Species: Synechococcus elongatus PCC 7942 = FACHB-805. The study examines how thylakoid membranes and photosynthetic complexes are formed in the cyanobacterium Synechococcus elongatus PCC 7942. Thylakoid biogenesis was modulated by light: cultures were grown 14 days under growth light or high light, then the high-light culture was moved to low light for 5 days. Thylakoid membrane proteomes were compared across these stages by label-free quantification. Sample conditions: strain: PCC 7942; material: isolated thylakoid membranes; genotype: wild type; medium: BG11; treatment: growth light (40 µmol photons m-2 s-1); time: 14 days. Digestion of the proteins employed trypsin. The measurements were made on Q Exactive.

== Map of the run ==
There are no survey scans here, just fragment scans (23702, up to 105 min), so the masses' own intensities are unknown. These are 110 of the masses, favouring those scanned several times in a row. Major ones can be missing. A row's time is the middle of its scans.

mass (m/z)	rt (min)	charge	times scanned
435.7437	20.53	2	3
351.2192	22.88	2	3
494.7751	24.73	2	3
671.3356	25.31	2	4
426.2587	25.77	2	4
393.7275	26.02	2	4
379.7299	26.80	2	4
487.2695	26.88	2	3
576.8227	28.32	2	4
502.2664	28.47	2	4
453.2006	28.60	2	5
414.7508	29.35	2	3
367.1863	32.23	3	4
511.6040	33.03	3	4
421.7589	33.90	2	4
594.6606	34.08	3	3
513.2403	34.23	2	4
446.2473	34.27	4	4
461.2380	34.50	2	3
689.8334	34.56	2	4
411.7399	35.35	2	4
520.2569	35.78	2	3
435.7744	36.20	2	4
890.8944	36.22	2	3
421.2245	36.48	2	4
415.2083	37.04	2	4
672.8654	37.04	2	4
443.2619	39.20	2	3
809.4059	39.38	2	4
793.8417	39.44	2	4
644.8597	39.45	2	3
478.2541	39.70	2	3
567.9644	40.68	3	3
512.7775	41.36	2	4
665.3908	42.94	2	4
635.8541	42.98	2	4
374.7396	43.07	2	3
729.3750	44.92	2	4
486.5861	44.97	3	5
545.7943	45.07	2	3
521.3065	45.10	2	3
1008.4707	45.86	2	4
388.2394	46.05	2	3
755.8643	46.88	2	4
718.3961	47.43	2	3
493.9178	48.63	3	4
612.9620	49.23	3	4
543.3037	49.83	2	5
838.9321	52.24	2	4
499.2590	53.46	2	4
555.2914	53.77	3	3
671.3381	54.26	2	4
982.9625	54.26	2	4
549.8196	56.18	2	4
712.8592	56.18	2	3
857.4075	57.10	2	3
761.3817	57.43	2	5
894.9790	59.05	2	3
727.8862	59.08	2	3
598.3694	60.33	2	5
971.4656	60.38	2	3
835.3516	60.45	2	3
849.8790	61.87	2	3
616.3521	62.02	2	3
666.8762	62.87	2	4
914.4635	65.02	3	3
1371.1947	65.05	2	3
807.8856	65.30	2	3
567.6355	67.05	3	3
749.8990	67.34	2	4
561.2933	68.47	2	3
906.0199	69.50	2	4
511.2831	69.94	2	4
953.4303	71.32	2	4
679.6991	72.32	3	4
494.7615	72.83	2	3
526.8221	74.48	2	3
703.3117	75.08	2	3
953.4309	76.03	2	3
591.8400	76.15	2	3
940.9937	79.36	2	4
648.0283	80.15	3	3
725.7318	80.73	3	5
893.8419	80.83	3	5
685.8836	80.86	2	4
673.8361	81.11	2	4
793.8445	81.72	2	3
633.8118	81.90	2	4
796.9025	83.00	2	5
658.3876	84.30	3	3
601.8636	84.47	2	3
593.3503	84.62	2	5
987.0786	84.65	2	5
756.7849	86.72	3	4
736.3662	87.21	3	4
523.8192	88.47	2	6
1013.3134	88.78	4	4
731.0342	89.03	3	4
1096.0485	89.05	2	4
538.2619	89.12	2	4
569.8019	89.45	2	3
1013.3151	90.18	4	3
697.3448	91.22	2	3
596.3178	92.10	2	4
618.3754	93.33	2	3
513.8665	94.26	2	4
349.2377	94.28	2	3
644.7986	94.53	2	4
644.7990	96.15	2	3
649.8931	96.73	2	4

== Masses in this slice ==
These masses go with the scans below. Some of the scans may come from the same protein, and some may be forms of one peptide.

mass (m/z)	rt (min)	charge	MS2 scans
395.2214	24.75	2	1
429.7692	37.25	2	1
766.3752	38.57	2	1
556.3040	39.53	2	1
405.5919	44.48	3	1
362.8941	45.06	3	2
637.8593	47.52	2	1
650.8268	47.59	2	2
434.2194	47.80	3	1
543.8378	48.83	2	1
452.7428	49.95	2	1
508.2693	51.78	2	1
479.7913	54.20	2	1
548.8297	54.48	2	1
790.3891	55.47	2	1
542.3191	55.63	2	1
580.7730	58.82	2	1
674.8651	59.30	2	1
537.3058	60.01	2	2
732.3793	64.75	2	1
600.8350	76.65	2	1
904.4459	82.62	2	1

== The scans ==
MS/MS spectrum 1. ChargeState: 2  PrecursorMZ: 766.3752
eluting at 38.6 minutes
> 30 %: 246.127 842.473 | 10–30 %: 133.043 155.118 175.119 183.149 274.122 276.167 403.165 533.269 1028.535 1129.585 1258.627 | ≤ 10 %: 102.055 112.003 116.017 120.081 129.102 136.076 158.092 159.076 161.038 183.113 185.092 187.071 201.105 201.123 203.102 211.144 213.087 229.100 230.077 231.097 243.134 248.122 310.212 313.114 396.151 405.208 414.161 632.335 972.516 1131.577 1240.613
Leading candidate: C[Carbamidomethyl]LETGEPIVQETR
Confidence: 0.99
Fragment ions:
175.119	y1+
276.167	y2+
405.208	y3+
533.269	y4+
632.335	y5+
842.473	y7+
1028.535	y9+
1129.585	y10+
1258.627	y11+
274.122	b2+
403.165	b3+
158.092	y1-NH3+
1240.613	y11-H2O+
133.043	a1+
246.127	a2+
159.076	int(TG)
183.149	int(PI-CO)
187.071	int(GE)
203.102	int(ET-CO)
211.144	int(PI)
213.087	int(ET-H2O)
231.097	int(ET)
243.134	int(LE)
310.212	int(PIV)
102.055	immonium E

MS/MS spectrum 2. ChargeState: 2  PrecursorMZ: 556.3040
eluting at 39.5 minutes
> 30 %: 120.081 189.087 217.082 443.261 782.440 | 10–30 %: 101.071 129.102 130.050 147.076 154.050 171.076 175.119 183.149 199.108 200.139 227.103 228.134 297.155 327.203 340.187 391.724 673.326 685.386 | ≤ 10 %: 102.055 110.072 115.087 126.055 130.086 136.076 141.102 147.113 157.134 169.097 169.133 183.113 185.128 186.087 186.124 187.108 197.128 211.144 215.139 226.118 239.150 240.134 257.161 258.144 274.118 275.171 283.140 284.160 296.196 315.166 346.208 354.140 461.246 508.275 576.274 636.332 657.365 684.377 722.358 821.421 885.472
Leading candidate: SELPELPAQK
Confidence: 0.99
Fragment ions:
147.113	y1+
275.171	y2+
346.208	y3+
443.261	y4+
685.386	y6+
782.440	y7+
391.724	y7++
217.082	b2+
129.102	y1-H2O+
130.086	y1-NH3+
257.161	y2-H2O+
258.144	y2-NH3+
189.087	a2+
141.102	int(PA-CO)
169.097	int(PA)
183.149	int(LP-CO)
199.108	int(PE-CO)
211.144	int(LP)
227.103	int(PE)
297.155	int(PAQ)
340.187	int(ELP)
508.275	int(PELPA)
636.332	int(PELPAQ)
101.071	immonium Q
102.055	immonium E

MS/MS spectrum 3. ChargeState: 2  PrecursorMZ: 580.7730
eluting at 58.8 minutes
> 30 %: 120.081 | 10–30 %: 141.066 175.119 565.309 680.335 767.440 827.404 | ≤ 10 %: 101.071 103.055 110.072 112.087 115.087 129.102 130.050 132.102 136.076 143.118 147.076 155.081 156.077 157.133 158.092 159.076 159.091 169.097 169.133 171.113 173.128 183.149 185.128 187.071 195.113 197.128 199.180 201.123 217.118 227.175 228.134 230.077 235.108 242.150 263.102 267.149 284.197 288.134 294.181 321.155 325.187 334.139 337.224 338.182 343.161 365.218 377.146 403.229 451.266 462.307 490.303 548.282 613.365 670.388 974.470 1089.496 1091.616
Leading candidate: ADFFDNLYR
Confidence: 0.99
Fragment ions:
175.119	y1+
338.182	y2+
451.266	y3+
565.309	y4+
680.335	y5+
827.404	y6+
974.470	y7+
1089.496	y8+
187.071	b2+
334.139	b3+
158.092	y1-NH3+
321.155	y2-NH3+
548.282	y4-NH3+
159.076	a2+
228.134	int(NL)
230.077	int(DN)
235.108	int(DF-CO)
263.102	int(DF)
343.161	int(DNL)
377.146	int(FDN)
112.087	immonium R-NH3
120.081	immonium F
136.076	immonium Y

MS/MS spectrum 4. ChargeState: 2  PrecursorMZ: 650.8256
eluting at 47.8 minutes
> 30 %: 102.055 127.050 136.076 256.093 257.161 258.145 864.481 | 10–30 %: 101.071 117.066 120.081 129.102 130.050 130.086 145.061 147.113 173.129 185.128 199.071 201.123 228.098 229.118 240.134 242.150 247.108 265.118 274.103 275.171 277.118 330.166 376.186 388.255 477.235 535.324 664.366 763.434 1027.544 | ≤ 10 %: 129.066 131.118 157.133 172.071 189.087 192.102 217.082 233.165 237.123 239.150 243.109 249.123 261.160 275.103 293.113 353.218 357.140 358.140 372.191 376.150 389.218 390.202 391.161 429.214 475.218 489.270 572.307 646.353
Leading candidate: GSEYTVEFLQK
Confidence: 0.99
Fragment ions:
147.113	y1+
275.171	y2+
388.255	y3+
535.324	y4+
664.366	y5+
763.434	y6+
864.481	y7+
1027.544	y8+
145.061	b2+
274.103	b3+
129.102	y1-H2O+
130.086	y1-NH3+
257.161	y2-H2O+
258.145	y2-NH3+
646.353	y5-H2O+
127.050	b2-H2O+
256.093	b3-H2O+
117.066	a2+
173.129	int(TV-CO)
189.087	int(SE-CO)
199.071	int(SE-H2O)
201.123	int(TV)
217.082	int(SE)
229.118	int(VE)
233.165	int(FL-CO)
237.123	int(YT-CO)
242.150	int(LQ)
247.108	int(YT-H2O)
249.123	int(EF-CO)
261.160	int(FL)
265.118	int(YT)
275.103	int(EY-H2O)
277.118	int(EF)
293.113	int(EY)
330.166	int(TVE)
372.191	int(EFL-H2O)
376.186	int(VEF)
389.218	int(FLQ)
390.202	int(EFL)
477.235	int(TVEF)
489.270	int(VEFL)
101.071	immonium Q
102.055	immonium E
120.081	immonium F
136.076	immonium Y

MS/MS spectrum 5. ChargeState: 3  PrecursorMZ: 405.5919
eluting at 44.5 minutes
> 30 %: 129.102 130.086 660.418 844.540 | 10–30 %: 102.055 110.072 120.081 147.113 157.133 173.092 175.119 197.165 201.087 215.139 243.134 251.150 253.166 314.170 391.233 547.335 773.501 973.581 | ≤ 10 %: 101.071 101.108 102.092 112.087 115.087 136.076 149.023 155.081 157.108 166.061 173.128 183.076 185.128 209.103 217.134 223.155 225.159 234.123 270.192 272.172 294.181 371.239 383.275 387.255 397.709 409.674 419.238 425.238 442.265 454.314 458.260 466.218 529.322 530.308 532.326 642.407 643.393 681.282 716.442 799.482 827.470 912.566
Leading candidate: KIEAIIRPFK
Confidence: 0.99
Fragment ions:
147.113	y1+
294.181	y2+
391.233	y3+
547.335	y4+
660.418	y5+
773.501	y6+
387.255	y6++
844.540	y7+
973.581	y8+
442.265	b4+
129.102	y1-H2O+
130.086	y1-NH3+
529.322	y4-H2O+
530.308	y4-NH3+
643.393	y5-NH3+
225.159	b2-NH3+
425.238	b4-NH3+
101.108	a1+
314.170	int(IEA)
383.275	int(IIR)
454.314	int(AIIR)
102.055	immonium E
112.087	immonium R-NH3
120.081	immonium F

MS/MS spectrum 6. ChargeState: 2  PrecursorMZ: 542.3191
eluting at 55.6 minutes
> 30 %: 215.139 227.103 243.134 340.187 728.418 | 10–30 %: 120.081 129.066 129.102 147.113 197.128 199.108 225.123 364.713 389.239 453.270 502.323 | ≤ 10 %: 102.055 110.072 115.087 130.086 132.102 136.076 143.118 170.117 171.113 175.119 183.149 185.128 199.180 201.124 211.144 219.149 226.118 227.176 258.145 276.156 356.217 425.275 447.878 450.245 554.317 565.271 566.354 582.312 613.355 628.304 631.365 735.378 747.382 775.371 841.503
Leading candidate: EILPELLEK
Confidence: 0.99
Fragment ions:
147.113	y1+
276.156	y2+
389.239	y3+
502.323	y4+
631.365	y5+
728.418	y6+
364.713	y6++
841.503	y7+
243.134	b2+
356.217	b3+
453.270	b4+
582.312	b5+
129.102	y1-H2O+
130.086	y1-NH3+
258.145	y2-H2O+
613.355	y5-H2O+
225.123	b2-H2O+
102.055	a1+
215.139	a2+
425.275	a4+
554.317	a5+
183.149	int(LP-CO)
199.108	int(PE-CO)
199.180	int(IL-CO)
211.144	int(LP)
227.103	int(PE)
227.176	int(IL)
340.187	int(LPE)

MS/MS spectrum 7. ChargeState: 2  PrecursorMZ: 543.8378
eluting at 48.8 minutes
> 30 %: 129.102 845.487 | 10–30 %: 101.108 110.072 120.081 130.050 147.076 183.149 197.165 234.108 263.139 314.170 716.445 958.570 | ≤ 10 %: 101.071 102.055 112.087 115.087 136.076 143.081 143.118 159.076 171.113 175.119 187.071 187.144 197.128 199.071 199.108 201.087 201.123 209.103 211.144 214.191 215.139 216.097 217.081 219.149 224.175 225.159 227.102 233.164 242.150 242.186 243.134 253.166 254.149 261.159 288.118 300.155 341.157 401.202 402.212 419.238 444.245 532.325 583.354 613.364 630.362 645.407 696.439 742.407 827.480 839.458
Compared with scan 5, the neutral mass is about 128.09 Da lighter. Moved by the same mass: that scan's y3+ to 263.139 (y2+ here), y4+ to 419.238 (y3+ here), y5+ to 532.325 (y4+ here), y6+ to 645.407 (y5+ here), y7+ to 716.445 (y6+ here).
Leading candidate: KIEAIIRPF
Confidence: 0.99
Fragment ions:
263.139	y2+
419.238	y3+
532.325	y4+
645.407	y5+
716.445	y6+
845.487	y7+
958.570	y8+
242.186	b2+
402.212	y3-NH3+
827.480	y7-H2O+
224.175	b2-H2O+
225.159	b2-NH3+
101.108	a1+
214.191	a2+
314.170	int(IEA)
102.055	immonium E
112.087	immonium R-NH3
120.081	immonium F

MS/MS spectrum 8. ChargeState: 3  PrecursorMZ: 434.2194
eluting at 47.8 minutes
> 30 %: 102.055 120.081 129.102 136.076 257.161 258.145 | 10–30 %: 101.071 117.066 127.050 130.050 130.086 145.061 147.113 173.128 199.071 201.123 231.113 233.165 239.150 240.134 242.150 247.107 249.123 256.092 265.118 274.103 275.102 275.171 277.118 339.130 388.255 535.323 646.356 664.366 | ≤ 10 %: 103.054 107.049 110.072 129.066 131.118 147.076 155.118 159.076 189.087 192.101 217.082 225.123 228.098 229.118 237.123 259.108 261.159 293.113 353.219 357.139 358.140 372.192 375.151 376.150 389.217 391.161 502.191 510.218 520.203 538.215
Same neutral mass as scan 4, in a different charge state and at about the same time. The peaks in common include that scan's b2+, b3+, y1+, y2+, y3+, y4+ and y5+.
Leading candidate: GSEYTVEFLQK
Confidence: 0.98
Fragment ions:
147.113	y1+
275.171	y2+
388.255	y3+
535.323	y4+
664.366	y5+
145.061	b2+
274.103	b3+
538.215	b5+
129.102	y1-H2O+
130.086	y1-NH3+
257.161	y2-H2O+
258.145	y2-NH3+
646.356	y5-H2O+
127.050	b2-H2O+
256.092	b3-H2O+
520.203	b5-H2O+
117.066	a2+
510.218	a5+
173.128	int(TV-CO)
189.087	int(SE-CO)
199.071	int(SE-H2O)
201.123	int(TV)
217.082	int(SE)
229.118	int(VE)
233.165	int(FL-CO)
237.123	int(YT-CO)
242.150	int(LQ)
247.107	int(YT-H2O)
249.123	int(EF-CO)
259.108	int(EF-H2O)
261.159	int(FL)
265.118	int(YT)
275.102	int(EY-H2O)
277.118	int(EF)
293.113	int(EY)
389.217	int(FLQ)
101.071	immonium Q
102.055	immonium E
120.081	immonium F
136.076	immonium Y

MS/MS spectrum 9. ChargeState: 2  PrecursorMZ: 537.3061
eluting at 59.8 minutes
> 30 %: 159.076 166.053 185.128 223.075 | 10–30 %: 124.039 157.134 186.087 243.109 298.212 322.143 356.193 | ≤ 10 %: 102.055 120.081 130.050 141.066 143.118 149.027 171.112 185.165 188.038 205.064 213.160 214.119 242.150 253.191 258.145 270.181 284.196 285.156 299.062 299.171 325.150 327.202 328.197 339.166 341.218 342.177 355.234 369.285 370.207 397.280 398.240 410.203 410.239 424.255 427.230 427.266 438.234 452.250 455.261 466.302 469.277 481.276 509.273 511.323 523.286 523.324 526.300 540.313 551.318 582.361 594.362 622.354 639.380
Leading candidate: IALVNAGIVGM[Oxidation]
Confidence: 0.99
Fragment ions:
166.053	y1+
223.075	y2+
322.143	y3+
185.128	b2+
298.212	b3+
397.280	b4+
511.323	b5+
582.361	b6+
639.380	b7+
102.055	y1-CH4SO+
159.076	y2-CH4SO+
205.064	y2-H2O+
258.145	y3-CH4SO+
622.354	b7-NH3+
157.134	a2+
369.285	a4+
143.118	int(GI-CO)
171.112	int(GI)
185.165	int(LV-CO)
186.087	int(NA)
213.160	int(LV)
214.119	int(VN)
242.150	int(AGI)
243.109	int(NAG)
270.181	int(GIV)
284.196	int(ALV)
285.156	int(VNA)
327.202	int(LVN)
341.218	int(AGIV)
342.177	int(VNAG)
356.193	int(NAGI)
398.240	int(ALVN)

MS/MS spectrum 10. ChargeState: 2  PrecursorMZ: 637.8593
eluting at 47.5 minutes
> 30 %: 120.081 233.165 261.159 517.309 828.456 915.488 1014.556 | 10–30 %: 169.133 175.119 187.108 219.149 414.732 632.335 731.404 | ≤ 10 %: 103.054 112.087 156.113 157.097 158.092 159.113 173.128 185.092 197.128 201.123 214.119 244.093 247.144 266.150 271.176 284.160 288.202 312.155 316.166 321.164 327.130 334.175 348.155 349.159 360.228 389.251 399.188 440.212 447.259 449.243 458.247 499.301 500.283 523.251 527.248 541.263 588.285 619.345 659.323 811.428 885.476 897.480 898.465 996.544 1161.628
Leading candidate: IFVSPVDQTIR
Confidence: 0.99
Fragment ions:
175.119	y1+
288.202	y2+
389.251	y3+
517.309	y4+
632.335	y5+
731.404	y6+
828.456	y7+
414.732	y7++
915.488	y8+
458.247	y8++
1014.556	y9+
1161.628	y10+
261.159	b2+
360.228	b3+
447.259	b4+
158.092	y1-NH3+
271.176	y2-NH3+
499.301	y4-H2O+
500.283	y4-NH3+
811.428	y7-NH3+
897.480	y8-H2O+
898.465	y8-NH3+
449.243	y8-H2O++
996.544	y9-H2O+
233.165	a2+
157.097	int(SP-CO)
159.113	int(VS-CO)
169.133	int(PV-CO)
185.092	int(SP)
187.108	int(VS)
197.128	int(PV)
219.149	int(FV-CO)
244.093	int(DQ)
247.144	int(FV)
266.150	int(VSP-H2O)
284.160	int(VSP)
312.155	int(PVD)
316.166	int(FVS-H2O)
334.175	int(FVS)
399.188	int(SPVD)
440.212	int(PVDQ)
541.263	int(PVDQT)
112.087	immonium R-NH3
120.081	immonium F

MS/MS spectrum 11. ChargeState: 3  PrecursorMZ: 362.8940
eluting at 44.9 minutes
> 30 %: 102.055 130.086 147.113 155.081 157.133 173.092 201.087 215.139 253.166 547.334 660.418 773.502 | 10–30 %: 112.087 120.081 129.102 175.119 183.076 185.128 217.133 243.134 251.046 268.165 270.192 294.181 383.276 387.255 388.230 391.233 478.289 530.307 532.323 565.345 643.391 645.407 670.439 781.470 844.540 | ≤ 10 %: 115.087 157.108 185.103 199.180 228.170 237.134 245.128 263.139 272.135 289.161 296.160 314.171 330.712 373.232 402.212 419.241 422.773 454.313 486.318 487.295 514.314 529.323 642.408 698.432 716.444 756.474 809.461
Relative to scan 5, the neutral mass is about 128.09 Da lighter. The peaks in common include scan 5's y1+, y2+, y3+, y4+, y5+, y6+, y6++ and y7+. Moved by the same mass: that scan's b4+ to 314.171 (b3+ here).
Leading candidate: IEAIIRPFK
Confidence: 0.99
Fragment ions:
147.113	y1+
294.181	y2+
391.233	y3+
547.334	y4+
660.418	y5+
330.712	y5++
773.502	y6+
387.255	y6++
844.540	y7+
422.773	y7++
487.295	y8++
243.134	b2+
314.171	b3+
129.102	y1-H2O+
130.086	y1-NH3+
529.323	y4-H2O+
530.307	y4-NH3+
643.391	y5-NH3+
756.474	y6-NH3+
478.289	y8-H2O++
296.160	b3-H2O+
215.139	a2+
157.133	int(AI-CO)
173.092	int(EA-CO)
183.076	int(EA-H2O)
185.128	int(AI)
201.087	int(EA)
217.133	int(PF-CO)
245.128	int(PF)
270.192	int(IR)
383.276	int(IIR)
454.313	int(AIIR)
514.314	int(IRPF)
102.055	immonium E
112.087	immonium R-NH3
120.081	immonium F

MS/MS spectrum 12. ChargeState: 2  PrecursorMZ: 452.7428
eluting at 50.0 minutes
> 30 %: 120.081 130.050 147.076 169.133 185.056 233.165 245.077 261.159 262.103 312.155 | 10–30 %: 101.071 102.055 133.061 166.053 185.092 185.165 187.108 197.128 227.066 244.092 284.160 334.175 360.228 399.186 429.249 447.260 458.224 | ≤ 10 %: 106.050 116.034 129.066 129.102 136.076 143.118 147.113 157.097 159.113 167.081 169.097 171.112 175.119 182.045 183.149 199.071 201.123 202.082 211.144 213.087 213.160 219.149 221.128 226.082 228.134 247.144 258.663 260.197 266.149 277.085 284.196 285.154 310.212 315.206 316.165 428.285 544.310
Compared with scan 10, this peptide measures about 370.23 Da lighter. Recurring here: that scan's b2+, b3+ and b4+. Shifted by that mass: that scan's y4+ to 147.076 (y1+ here), y5+ to 262.103 (y2+ here), y7+ to 458.224 (y4+ here).
Leading candidate: IFVSPVDQ
Confidence: 0.99
Fragment ions:
147.076	y1+
262.103	y2+
458.224	y4+
261.159	b2+
360.228	b3+
447.260	b4+
544.310	b5+
129.066	y1-H2O+
130.050	y1-NH3+
244.092	y2-H2O+
245.077	y2-NH3+
429.249	b4-H2O+
233.165	a2+
157.097	int(SP-CO)
159.113	int(VS-CO)
167.081	int(SP-H2O)
169.097	int(VS-H2O)
169.133	int(PV-CO)
185.092	int(SP)
187.108	int(VS)
197.128	int(PV)
219.149	int(FV-CO)
247.144	int(FV)
266.149	int(VSP-H2O)
284.160	int(VSP)
312.155	int(PVD)
316.165	int(FVS-H2O)
334.175	int(FVS)
399.186	int(SPVD)
101.071	immonium Q
120.081	immonium F

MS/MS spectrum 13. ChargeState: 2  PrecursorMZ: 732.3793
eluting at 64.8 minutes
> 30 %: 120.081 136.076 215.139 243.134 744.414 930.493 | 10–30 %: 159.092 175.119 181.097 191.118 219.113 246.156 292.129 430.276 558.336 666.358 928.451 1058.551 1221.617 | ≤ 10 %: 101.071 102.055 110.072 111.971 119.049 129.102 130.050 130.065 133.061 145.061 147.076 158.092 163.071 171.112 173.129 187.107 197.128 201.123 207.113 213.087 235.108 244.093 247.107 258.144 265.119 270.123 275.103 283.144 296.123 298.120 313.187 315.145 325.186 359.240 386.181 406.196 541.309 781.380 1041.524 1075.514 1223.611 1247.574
Leading candidate: LEYQWWQAIAR
Confidence: 0.99
Fragment ions:
175.119	y1+
246.156	y2+
359.240	y3+
430.276	y4+
558.336	y5+
744.414	y6+
930.493	y7+
1058.551	y8+
1221.617	y9+
243.134	b2+
406.196	b3+
158.092	y1-NH3+
541.309	y5-NH3+
1041.524	y8-NH3+
215.139	a2+
292.129	int(YQ)
313.187	int(QAI)
315.145	int(QW)
386.181	int(WQA)
101.071	immonium Q
102.055	immonium E
136.076	immonium Y
159.092	immonium W

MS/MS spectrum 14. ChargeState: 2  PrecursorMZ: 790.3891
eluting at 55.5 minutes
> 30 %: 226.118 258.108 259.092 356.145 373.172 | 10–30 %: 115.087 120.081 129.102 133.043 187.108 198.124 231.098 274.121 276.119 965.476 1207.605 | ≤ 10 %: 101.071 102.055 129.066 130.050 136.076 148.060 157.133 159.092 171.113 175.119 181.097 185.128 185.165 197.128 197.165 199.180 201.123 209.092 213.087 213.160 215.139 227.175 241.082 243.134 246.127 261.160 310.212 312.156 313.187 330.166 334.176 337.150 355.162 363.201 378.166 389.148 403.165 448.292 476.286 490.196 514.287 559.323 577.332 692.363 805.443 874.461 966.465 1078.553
Leading candidate: no reliable match

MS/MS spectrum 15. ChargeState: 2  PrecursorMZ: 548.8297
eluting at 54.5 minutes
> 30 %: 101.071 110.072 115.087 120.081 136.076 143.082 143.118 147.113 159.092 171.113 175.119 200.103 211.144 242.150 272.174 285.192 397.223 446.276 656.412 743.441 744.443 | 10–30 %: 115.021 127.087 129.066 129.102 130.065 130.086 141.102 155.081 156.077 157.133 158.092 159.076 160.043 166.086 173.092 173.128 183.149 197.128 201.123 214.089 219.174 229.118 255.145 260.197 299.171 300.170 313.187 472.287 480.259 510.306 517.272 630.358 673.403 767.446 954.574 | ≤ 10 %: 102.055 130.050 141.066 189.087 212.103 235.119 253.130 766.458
Leading candidate: AAGLQPIWLK
Confidence: 0.99
Fragment ions:
147.113	y1+
260.197	y2+
446.276	y3+
656.412	y5+
954.574	y8+
143.082	b2+
200.103	b3+
313.187	b4+
129.102	y1-H2O+
130.086	y1-NH3+
767.446	y6-NH3+
115.087	a2+
285.192	a4+
242.150	int(AGL)
299.171	int(GLQ)
397.223	int(PIW)
510.306	int(PIWL)
101.071	immonium Q
159.092	immonium W

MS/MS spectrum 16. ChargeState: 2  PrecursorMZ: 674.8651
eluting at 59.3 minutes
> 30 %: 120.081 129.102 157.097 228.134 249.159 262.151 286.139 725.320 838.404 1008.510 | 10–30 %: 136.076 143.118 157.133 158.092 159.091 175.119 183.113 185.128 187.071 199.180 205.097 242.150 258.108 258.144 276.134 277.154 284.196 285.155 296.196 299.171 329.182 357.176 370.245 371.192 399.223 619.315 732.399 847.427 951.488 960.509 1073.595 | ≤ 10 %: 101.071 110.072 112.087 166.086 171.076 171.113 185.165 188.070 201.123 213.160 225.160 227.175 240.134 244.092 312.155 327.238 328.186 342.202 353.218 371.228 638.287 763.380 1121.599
Leading candidate: GVALGIISNFDSR
Confidence: 0.99
Fragment ions:
175.119	y1+
262.151	y2+
638.287	y5+
725.320	y6+
838.404	y7+
951.488	y8+
1008.510	y9+
1121.599	y10+
157.097	b2+
228.134	b3+
158.092	y1-NH3+
129.102	a2+
143.118	int(VA-CO)
157.133	int(AL-CO)
171.113	int(VA)
183.113	int(IS-H2O)
185.128	int(AL)
199.180	int(II-CO)
201.123	int(IS)
227.175	int(II)
242.150	int(ALG)
284.196	int(VAL)
371.228	int(GIIS)
112.087	immonium R-NH3
120.081	immonium F

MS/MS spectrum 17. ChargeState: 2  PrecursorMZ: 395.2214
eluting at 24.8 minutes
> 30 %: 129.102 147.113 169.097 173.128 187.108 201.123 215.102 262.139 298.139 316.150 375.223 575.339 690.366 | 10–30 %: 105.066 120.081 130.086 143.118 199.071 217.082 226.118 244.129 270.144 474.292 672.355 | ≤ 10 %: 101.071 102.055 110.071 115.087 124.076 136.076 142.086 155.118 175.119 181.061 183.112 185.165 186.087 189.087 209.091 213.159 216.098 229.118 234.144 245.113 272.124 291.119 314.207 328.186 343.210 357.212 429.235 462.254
Leading candidate: VDTVIDK
Confidence: 0.99
Fragment ions:
147.113	y1+
262.139	y2+
375.223	y3+
474.292	y4+
575.339	y5+
690.366	y6+
215.102	b2+
316.150	b3+
129.102	y1-H2O+
130.086	y1-NH3+
244.129	y2-H2O+
245.113	y2-NH3+
357.212	y3-H2O+
672.355	y6-H2O+
298.139	b3-H2O+
187.108	a2+
173.128	int(TV-CO)
183.112	int(TV-H2O)
185.165	int(VI-CO)
189.087	int(DT-CO)
199.071	int(DT-H2O)
201.123	int(TV)
213.159	int(VI)
217.082	int(DT)
229.118	int(ID)
314.207	int(TVI)
328.186	int(VID)
429.235	int(DTVI)

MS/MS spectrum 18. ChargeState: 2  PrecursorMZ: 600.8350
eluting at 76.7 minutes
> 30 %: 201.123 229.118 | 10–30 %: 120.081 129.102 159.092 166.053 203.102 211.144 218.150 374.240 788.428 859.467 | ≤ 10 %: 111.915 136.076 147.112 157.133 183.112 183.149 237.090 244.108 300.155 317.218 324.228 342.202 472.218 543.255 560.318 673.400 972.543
Leading candidate: DLIADLWGVAK
Confidence: 0.99
Fragment ions:
147.112	y1+
218.150	y2+
317.218	y3+
374.240	y4+
560.318	y5+
673.400	y6+
788.428	y7+
859.467	y8+
972.543	y9+
229.118	b2+
342.202	b3+
129.102	y1-H2O+
201.123	a2+
244.108	int(WG)
300.155	int(IAD)
472.218	int(DLWG)
159.092	immonium W

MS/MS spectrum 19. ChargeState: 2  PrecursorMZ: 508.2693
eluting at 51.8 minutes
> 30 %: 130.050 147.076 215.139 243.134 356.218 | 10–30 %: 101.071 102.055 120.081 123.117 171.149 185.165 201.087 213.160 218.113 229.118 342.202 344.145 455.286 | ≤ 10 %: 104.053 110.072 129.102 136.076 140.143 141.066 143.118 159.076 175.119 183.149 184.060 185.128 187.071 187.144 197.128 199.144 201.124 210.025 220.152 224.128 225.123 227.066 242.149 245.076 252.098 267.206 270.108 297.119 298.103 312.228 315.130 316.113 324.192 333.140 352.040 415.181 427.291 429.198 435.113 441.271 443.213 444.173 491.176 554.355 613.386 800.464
Leading candidate: LEIVVEDAQ
Confidence: 0.99
Fragment ions:
147.076	y1+
218.113	y2+
333.140	y3+
243.134	b2+
356.218	b3+
455.286	b4+
554.355	b5+
130.050	y1-NH3+
201.087	y2-NH3+
315.130	y3-H2O+
316.113	y3-NH3+
444.173	y4-H2O+
225.123	b2-H2O+
215.139	a2+
427.291	a4+
159.076	int(DA-CO)
171.149	int(VV-CO)
185.165	int(IV-CO)
187.071	int(DA)
199.144	int(VV)
201.124	int(VE-CO)
213.160	int(IV)
227.066	int(ED-H2O)
229.118	int(VE)
245.076	int(ED)
312.228	int(IVV)
324.192	int(EIV-H2O)
342.202	int(EIV)
344.145	int(VED)
415.181	int(VEDA)
441.271	int(EIVV)
443.213	int(VVED)
101.071	immonium Q
102.055	immonium E

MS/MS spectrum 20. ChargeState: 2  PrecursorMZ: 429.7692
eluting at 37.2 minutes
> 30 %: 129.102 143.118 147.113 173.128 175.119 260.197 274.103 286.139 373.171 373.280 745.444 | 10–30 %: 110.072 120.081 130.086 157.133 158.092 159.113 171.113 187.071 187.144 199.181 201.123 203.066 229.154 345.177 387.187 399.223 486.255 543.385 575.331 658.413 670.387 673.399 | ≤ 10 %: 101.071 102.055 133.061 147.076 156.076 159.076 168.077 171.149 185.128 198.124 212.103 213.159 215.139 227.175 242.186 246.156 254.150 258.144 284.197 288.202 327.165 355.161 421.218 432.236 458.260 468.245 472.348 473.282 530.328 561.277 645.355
Leading candidate: ISDAVILK
Confidence: 0.99
Fragment ions:
147.113	y1+
260.197	y2+
373.280	y3+
472.348	y4+
543.385	y5+
658.413	y6+
745.444	y7+
201.123	b2+
387.187	b4+
486.255	b5+
129.102	y1-H2O+
130.086	y1-NH3+
242.186	y2-H2O+
468.245	b5-H2O+
173.128	a2+
458.260	a5+
274.103	int(SDA)
284.197	int(AVI)
286.139	int(DAV)
373.171	int(SDAV)
399.223	int(DAVI)

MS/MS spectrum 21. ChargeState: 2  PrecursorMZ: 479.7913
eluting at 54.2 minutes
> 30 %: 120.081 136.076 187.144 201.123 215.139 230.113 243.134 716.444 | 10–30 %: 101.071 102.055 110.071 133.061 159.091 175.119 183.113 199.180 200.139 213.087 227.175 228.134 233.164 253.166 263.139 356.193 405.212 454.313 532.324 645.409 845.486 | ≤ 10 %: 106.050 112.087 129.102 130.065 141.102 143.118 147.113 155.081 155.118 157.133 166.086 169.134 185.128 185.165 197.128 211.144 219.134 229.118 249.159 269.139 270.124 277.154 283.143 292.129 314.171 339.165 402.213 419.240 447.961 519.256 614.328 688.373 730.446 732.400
Compared with scan 11, this peptide measures about 128.09 Da lighter. Recurring here: scan 11's b2+ and b3+. Moved by the same mass: scan 11's y2+ to 166.086 (y1+ here), y3+ to 263.139 (y2+ here), y4+ to 419.240 (y3+ here), y5+ to 532.324 (y4+ here), y6+ to 645.409 (y5+ here).
Leading candidate: IEAIIRPF
Confidence: 0.99
Fragment ions:
166.086	y1+
263.139	y2+
419.240	y3+
532.324	y4+
645.409	y5+
716.444	y6+
845.486	y7+
243.134	b2+
314.171	b3+
402.213	y3-NH3+
215.139	a2+
454.313	int(AIIR)
102.055	immonium E
112.087	immonium R-NH3
120.081	immonium F

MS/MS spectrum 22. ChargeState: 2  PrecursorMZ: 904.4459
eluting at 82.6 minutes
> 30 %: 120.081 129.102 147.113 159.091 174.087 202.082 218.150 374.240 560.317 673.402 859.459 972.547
Compared with scan 18, the neutral mass is about 607.22 Da heavier. Shared peaks include scan 18's y1+, y2+, y4+, y5+, y6+, y8+ and y9+.
Leading candidate: NSDGSFDLIADLWGVAK
Confidence: 0.99
Fragment ions:
147.113	y1+
218.150	y2+
374.240	y4+
560.317	y5+
673.402	y6+
859.459	y8+
972.547	y9+
202.082	b2+
129.102	y1-H2O+
174.087	a2+
120.081	immonium F
159.091	immonium W

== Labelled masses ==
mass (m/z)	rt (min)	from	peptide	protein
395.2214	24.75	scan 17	VDTVIDK	glnB
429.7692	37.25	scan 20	ISDAVILK	DUF1257 domain-containing protein (Q31R69)
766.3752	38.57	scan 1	C[Carbamidomethyl]LETGEPIVQETR	gatB
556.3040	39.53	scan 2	SELPELPAQK	gatB
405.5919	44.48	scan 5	KIEAIIRPFK	glnB
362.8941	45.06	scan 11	IEAIIRPFK	glnB
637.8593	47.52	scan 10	IFVSPVDQTIR	glnB
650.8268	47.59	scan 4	GSEYTVEFLQK	glnB
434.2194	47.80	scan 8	GSEYTVEFLQK	glnB
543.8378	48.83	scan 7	KIEAIIRPF	glnB
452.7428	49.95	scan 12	IFVSPVDQ	glnB
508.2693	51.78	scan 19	LEIVVEDAQ	glnB
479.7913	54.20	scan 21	IEAIIRPF	glnB
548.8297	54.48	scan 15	AAGLQPIWLK	HAD-superfamily IA hydrolase, REG-2-like (Q31K80)
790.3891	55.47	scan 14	unlabelled	-
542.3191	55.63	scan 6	EILPELLEK	gatB
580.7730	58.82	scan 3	ADFFDNLYR	HAD-superfamily IA hydrolase, REG-2-like (Q31K80)
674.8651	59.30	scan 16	GVALGIISNFDSR	HAD-superfamily IA hydrolase, REG-2-like (Q31K80)
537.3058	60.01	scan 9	IALVNAGIVGM[Oxidation]	glnB
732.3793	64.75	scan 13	LEYQWWQAIAR	HAD-superfamily IA hydrolase, REG-2-like (Q31K80)
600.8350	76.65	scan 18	DLIADLWGVAK	DUF1257 domain-containing protein (Q31R69)
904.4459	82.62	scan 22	NSDGSFDLIADLWGVAK	DUF1257 domain-containing protein (Q31R69)

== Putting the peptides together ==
- Scans 1, 2 and 6: 3 peptides of Aspartyl/glutamyl-tRNA(Asn/Gln) amidotransferase subunit B (gatB, Q31S19). These scans cover residues 254-266, 310-319 and 408-416 of its 494 residues.
- Scans 3, 13, 15 and 16: 4 peptides of HAD-superfamily IA hydrolase, REG-2-like (Synpcc7942_2509, Q31K80). These scans cover residues 69-79, 97-105, 130-142 and 205-214 of its 217 residues.
- Scans 4, 5, 7, 8, 9, 10, 11, 12, 17, 19 and 21: 10 peptides of Nitrogen regulatory protein P-II (glnB, P0A3F4). These scans cover residues 3-12, 18-28, 48-58, 61-76 and 91-101 of its 112 residues.
- Scans 18, 20 and 22: 3 peptides of DUF1257 domain-containing protein (Synpcc7942_0418, Q31R69). These scans cover residues 11-18 and 61-77 of its 116 residues.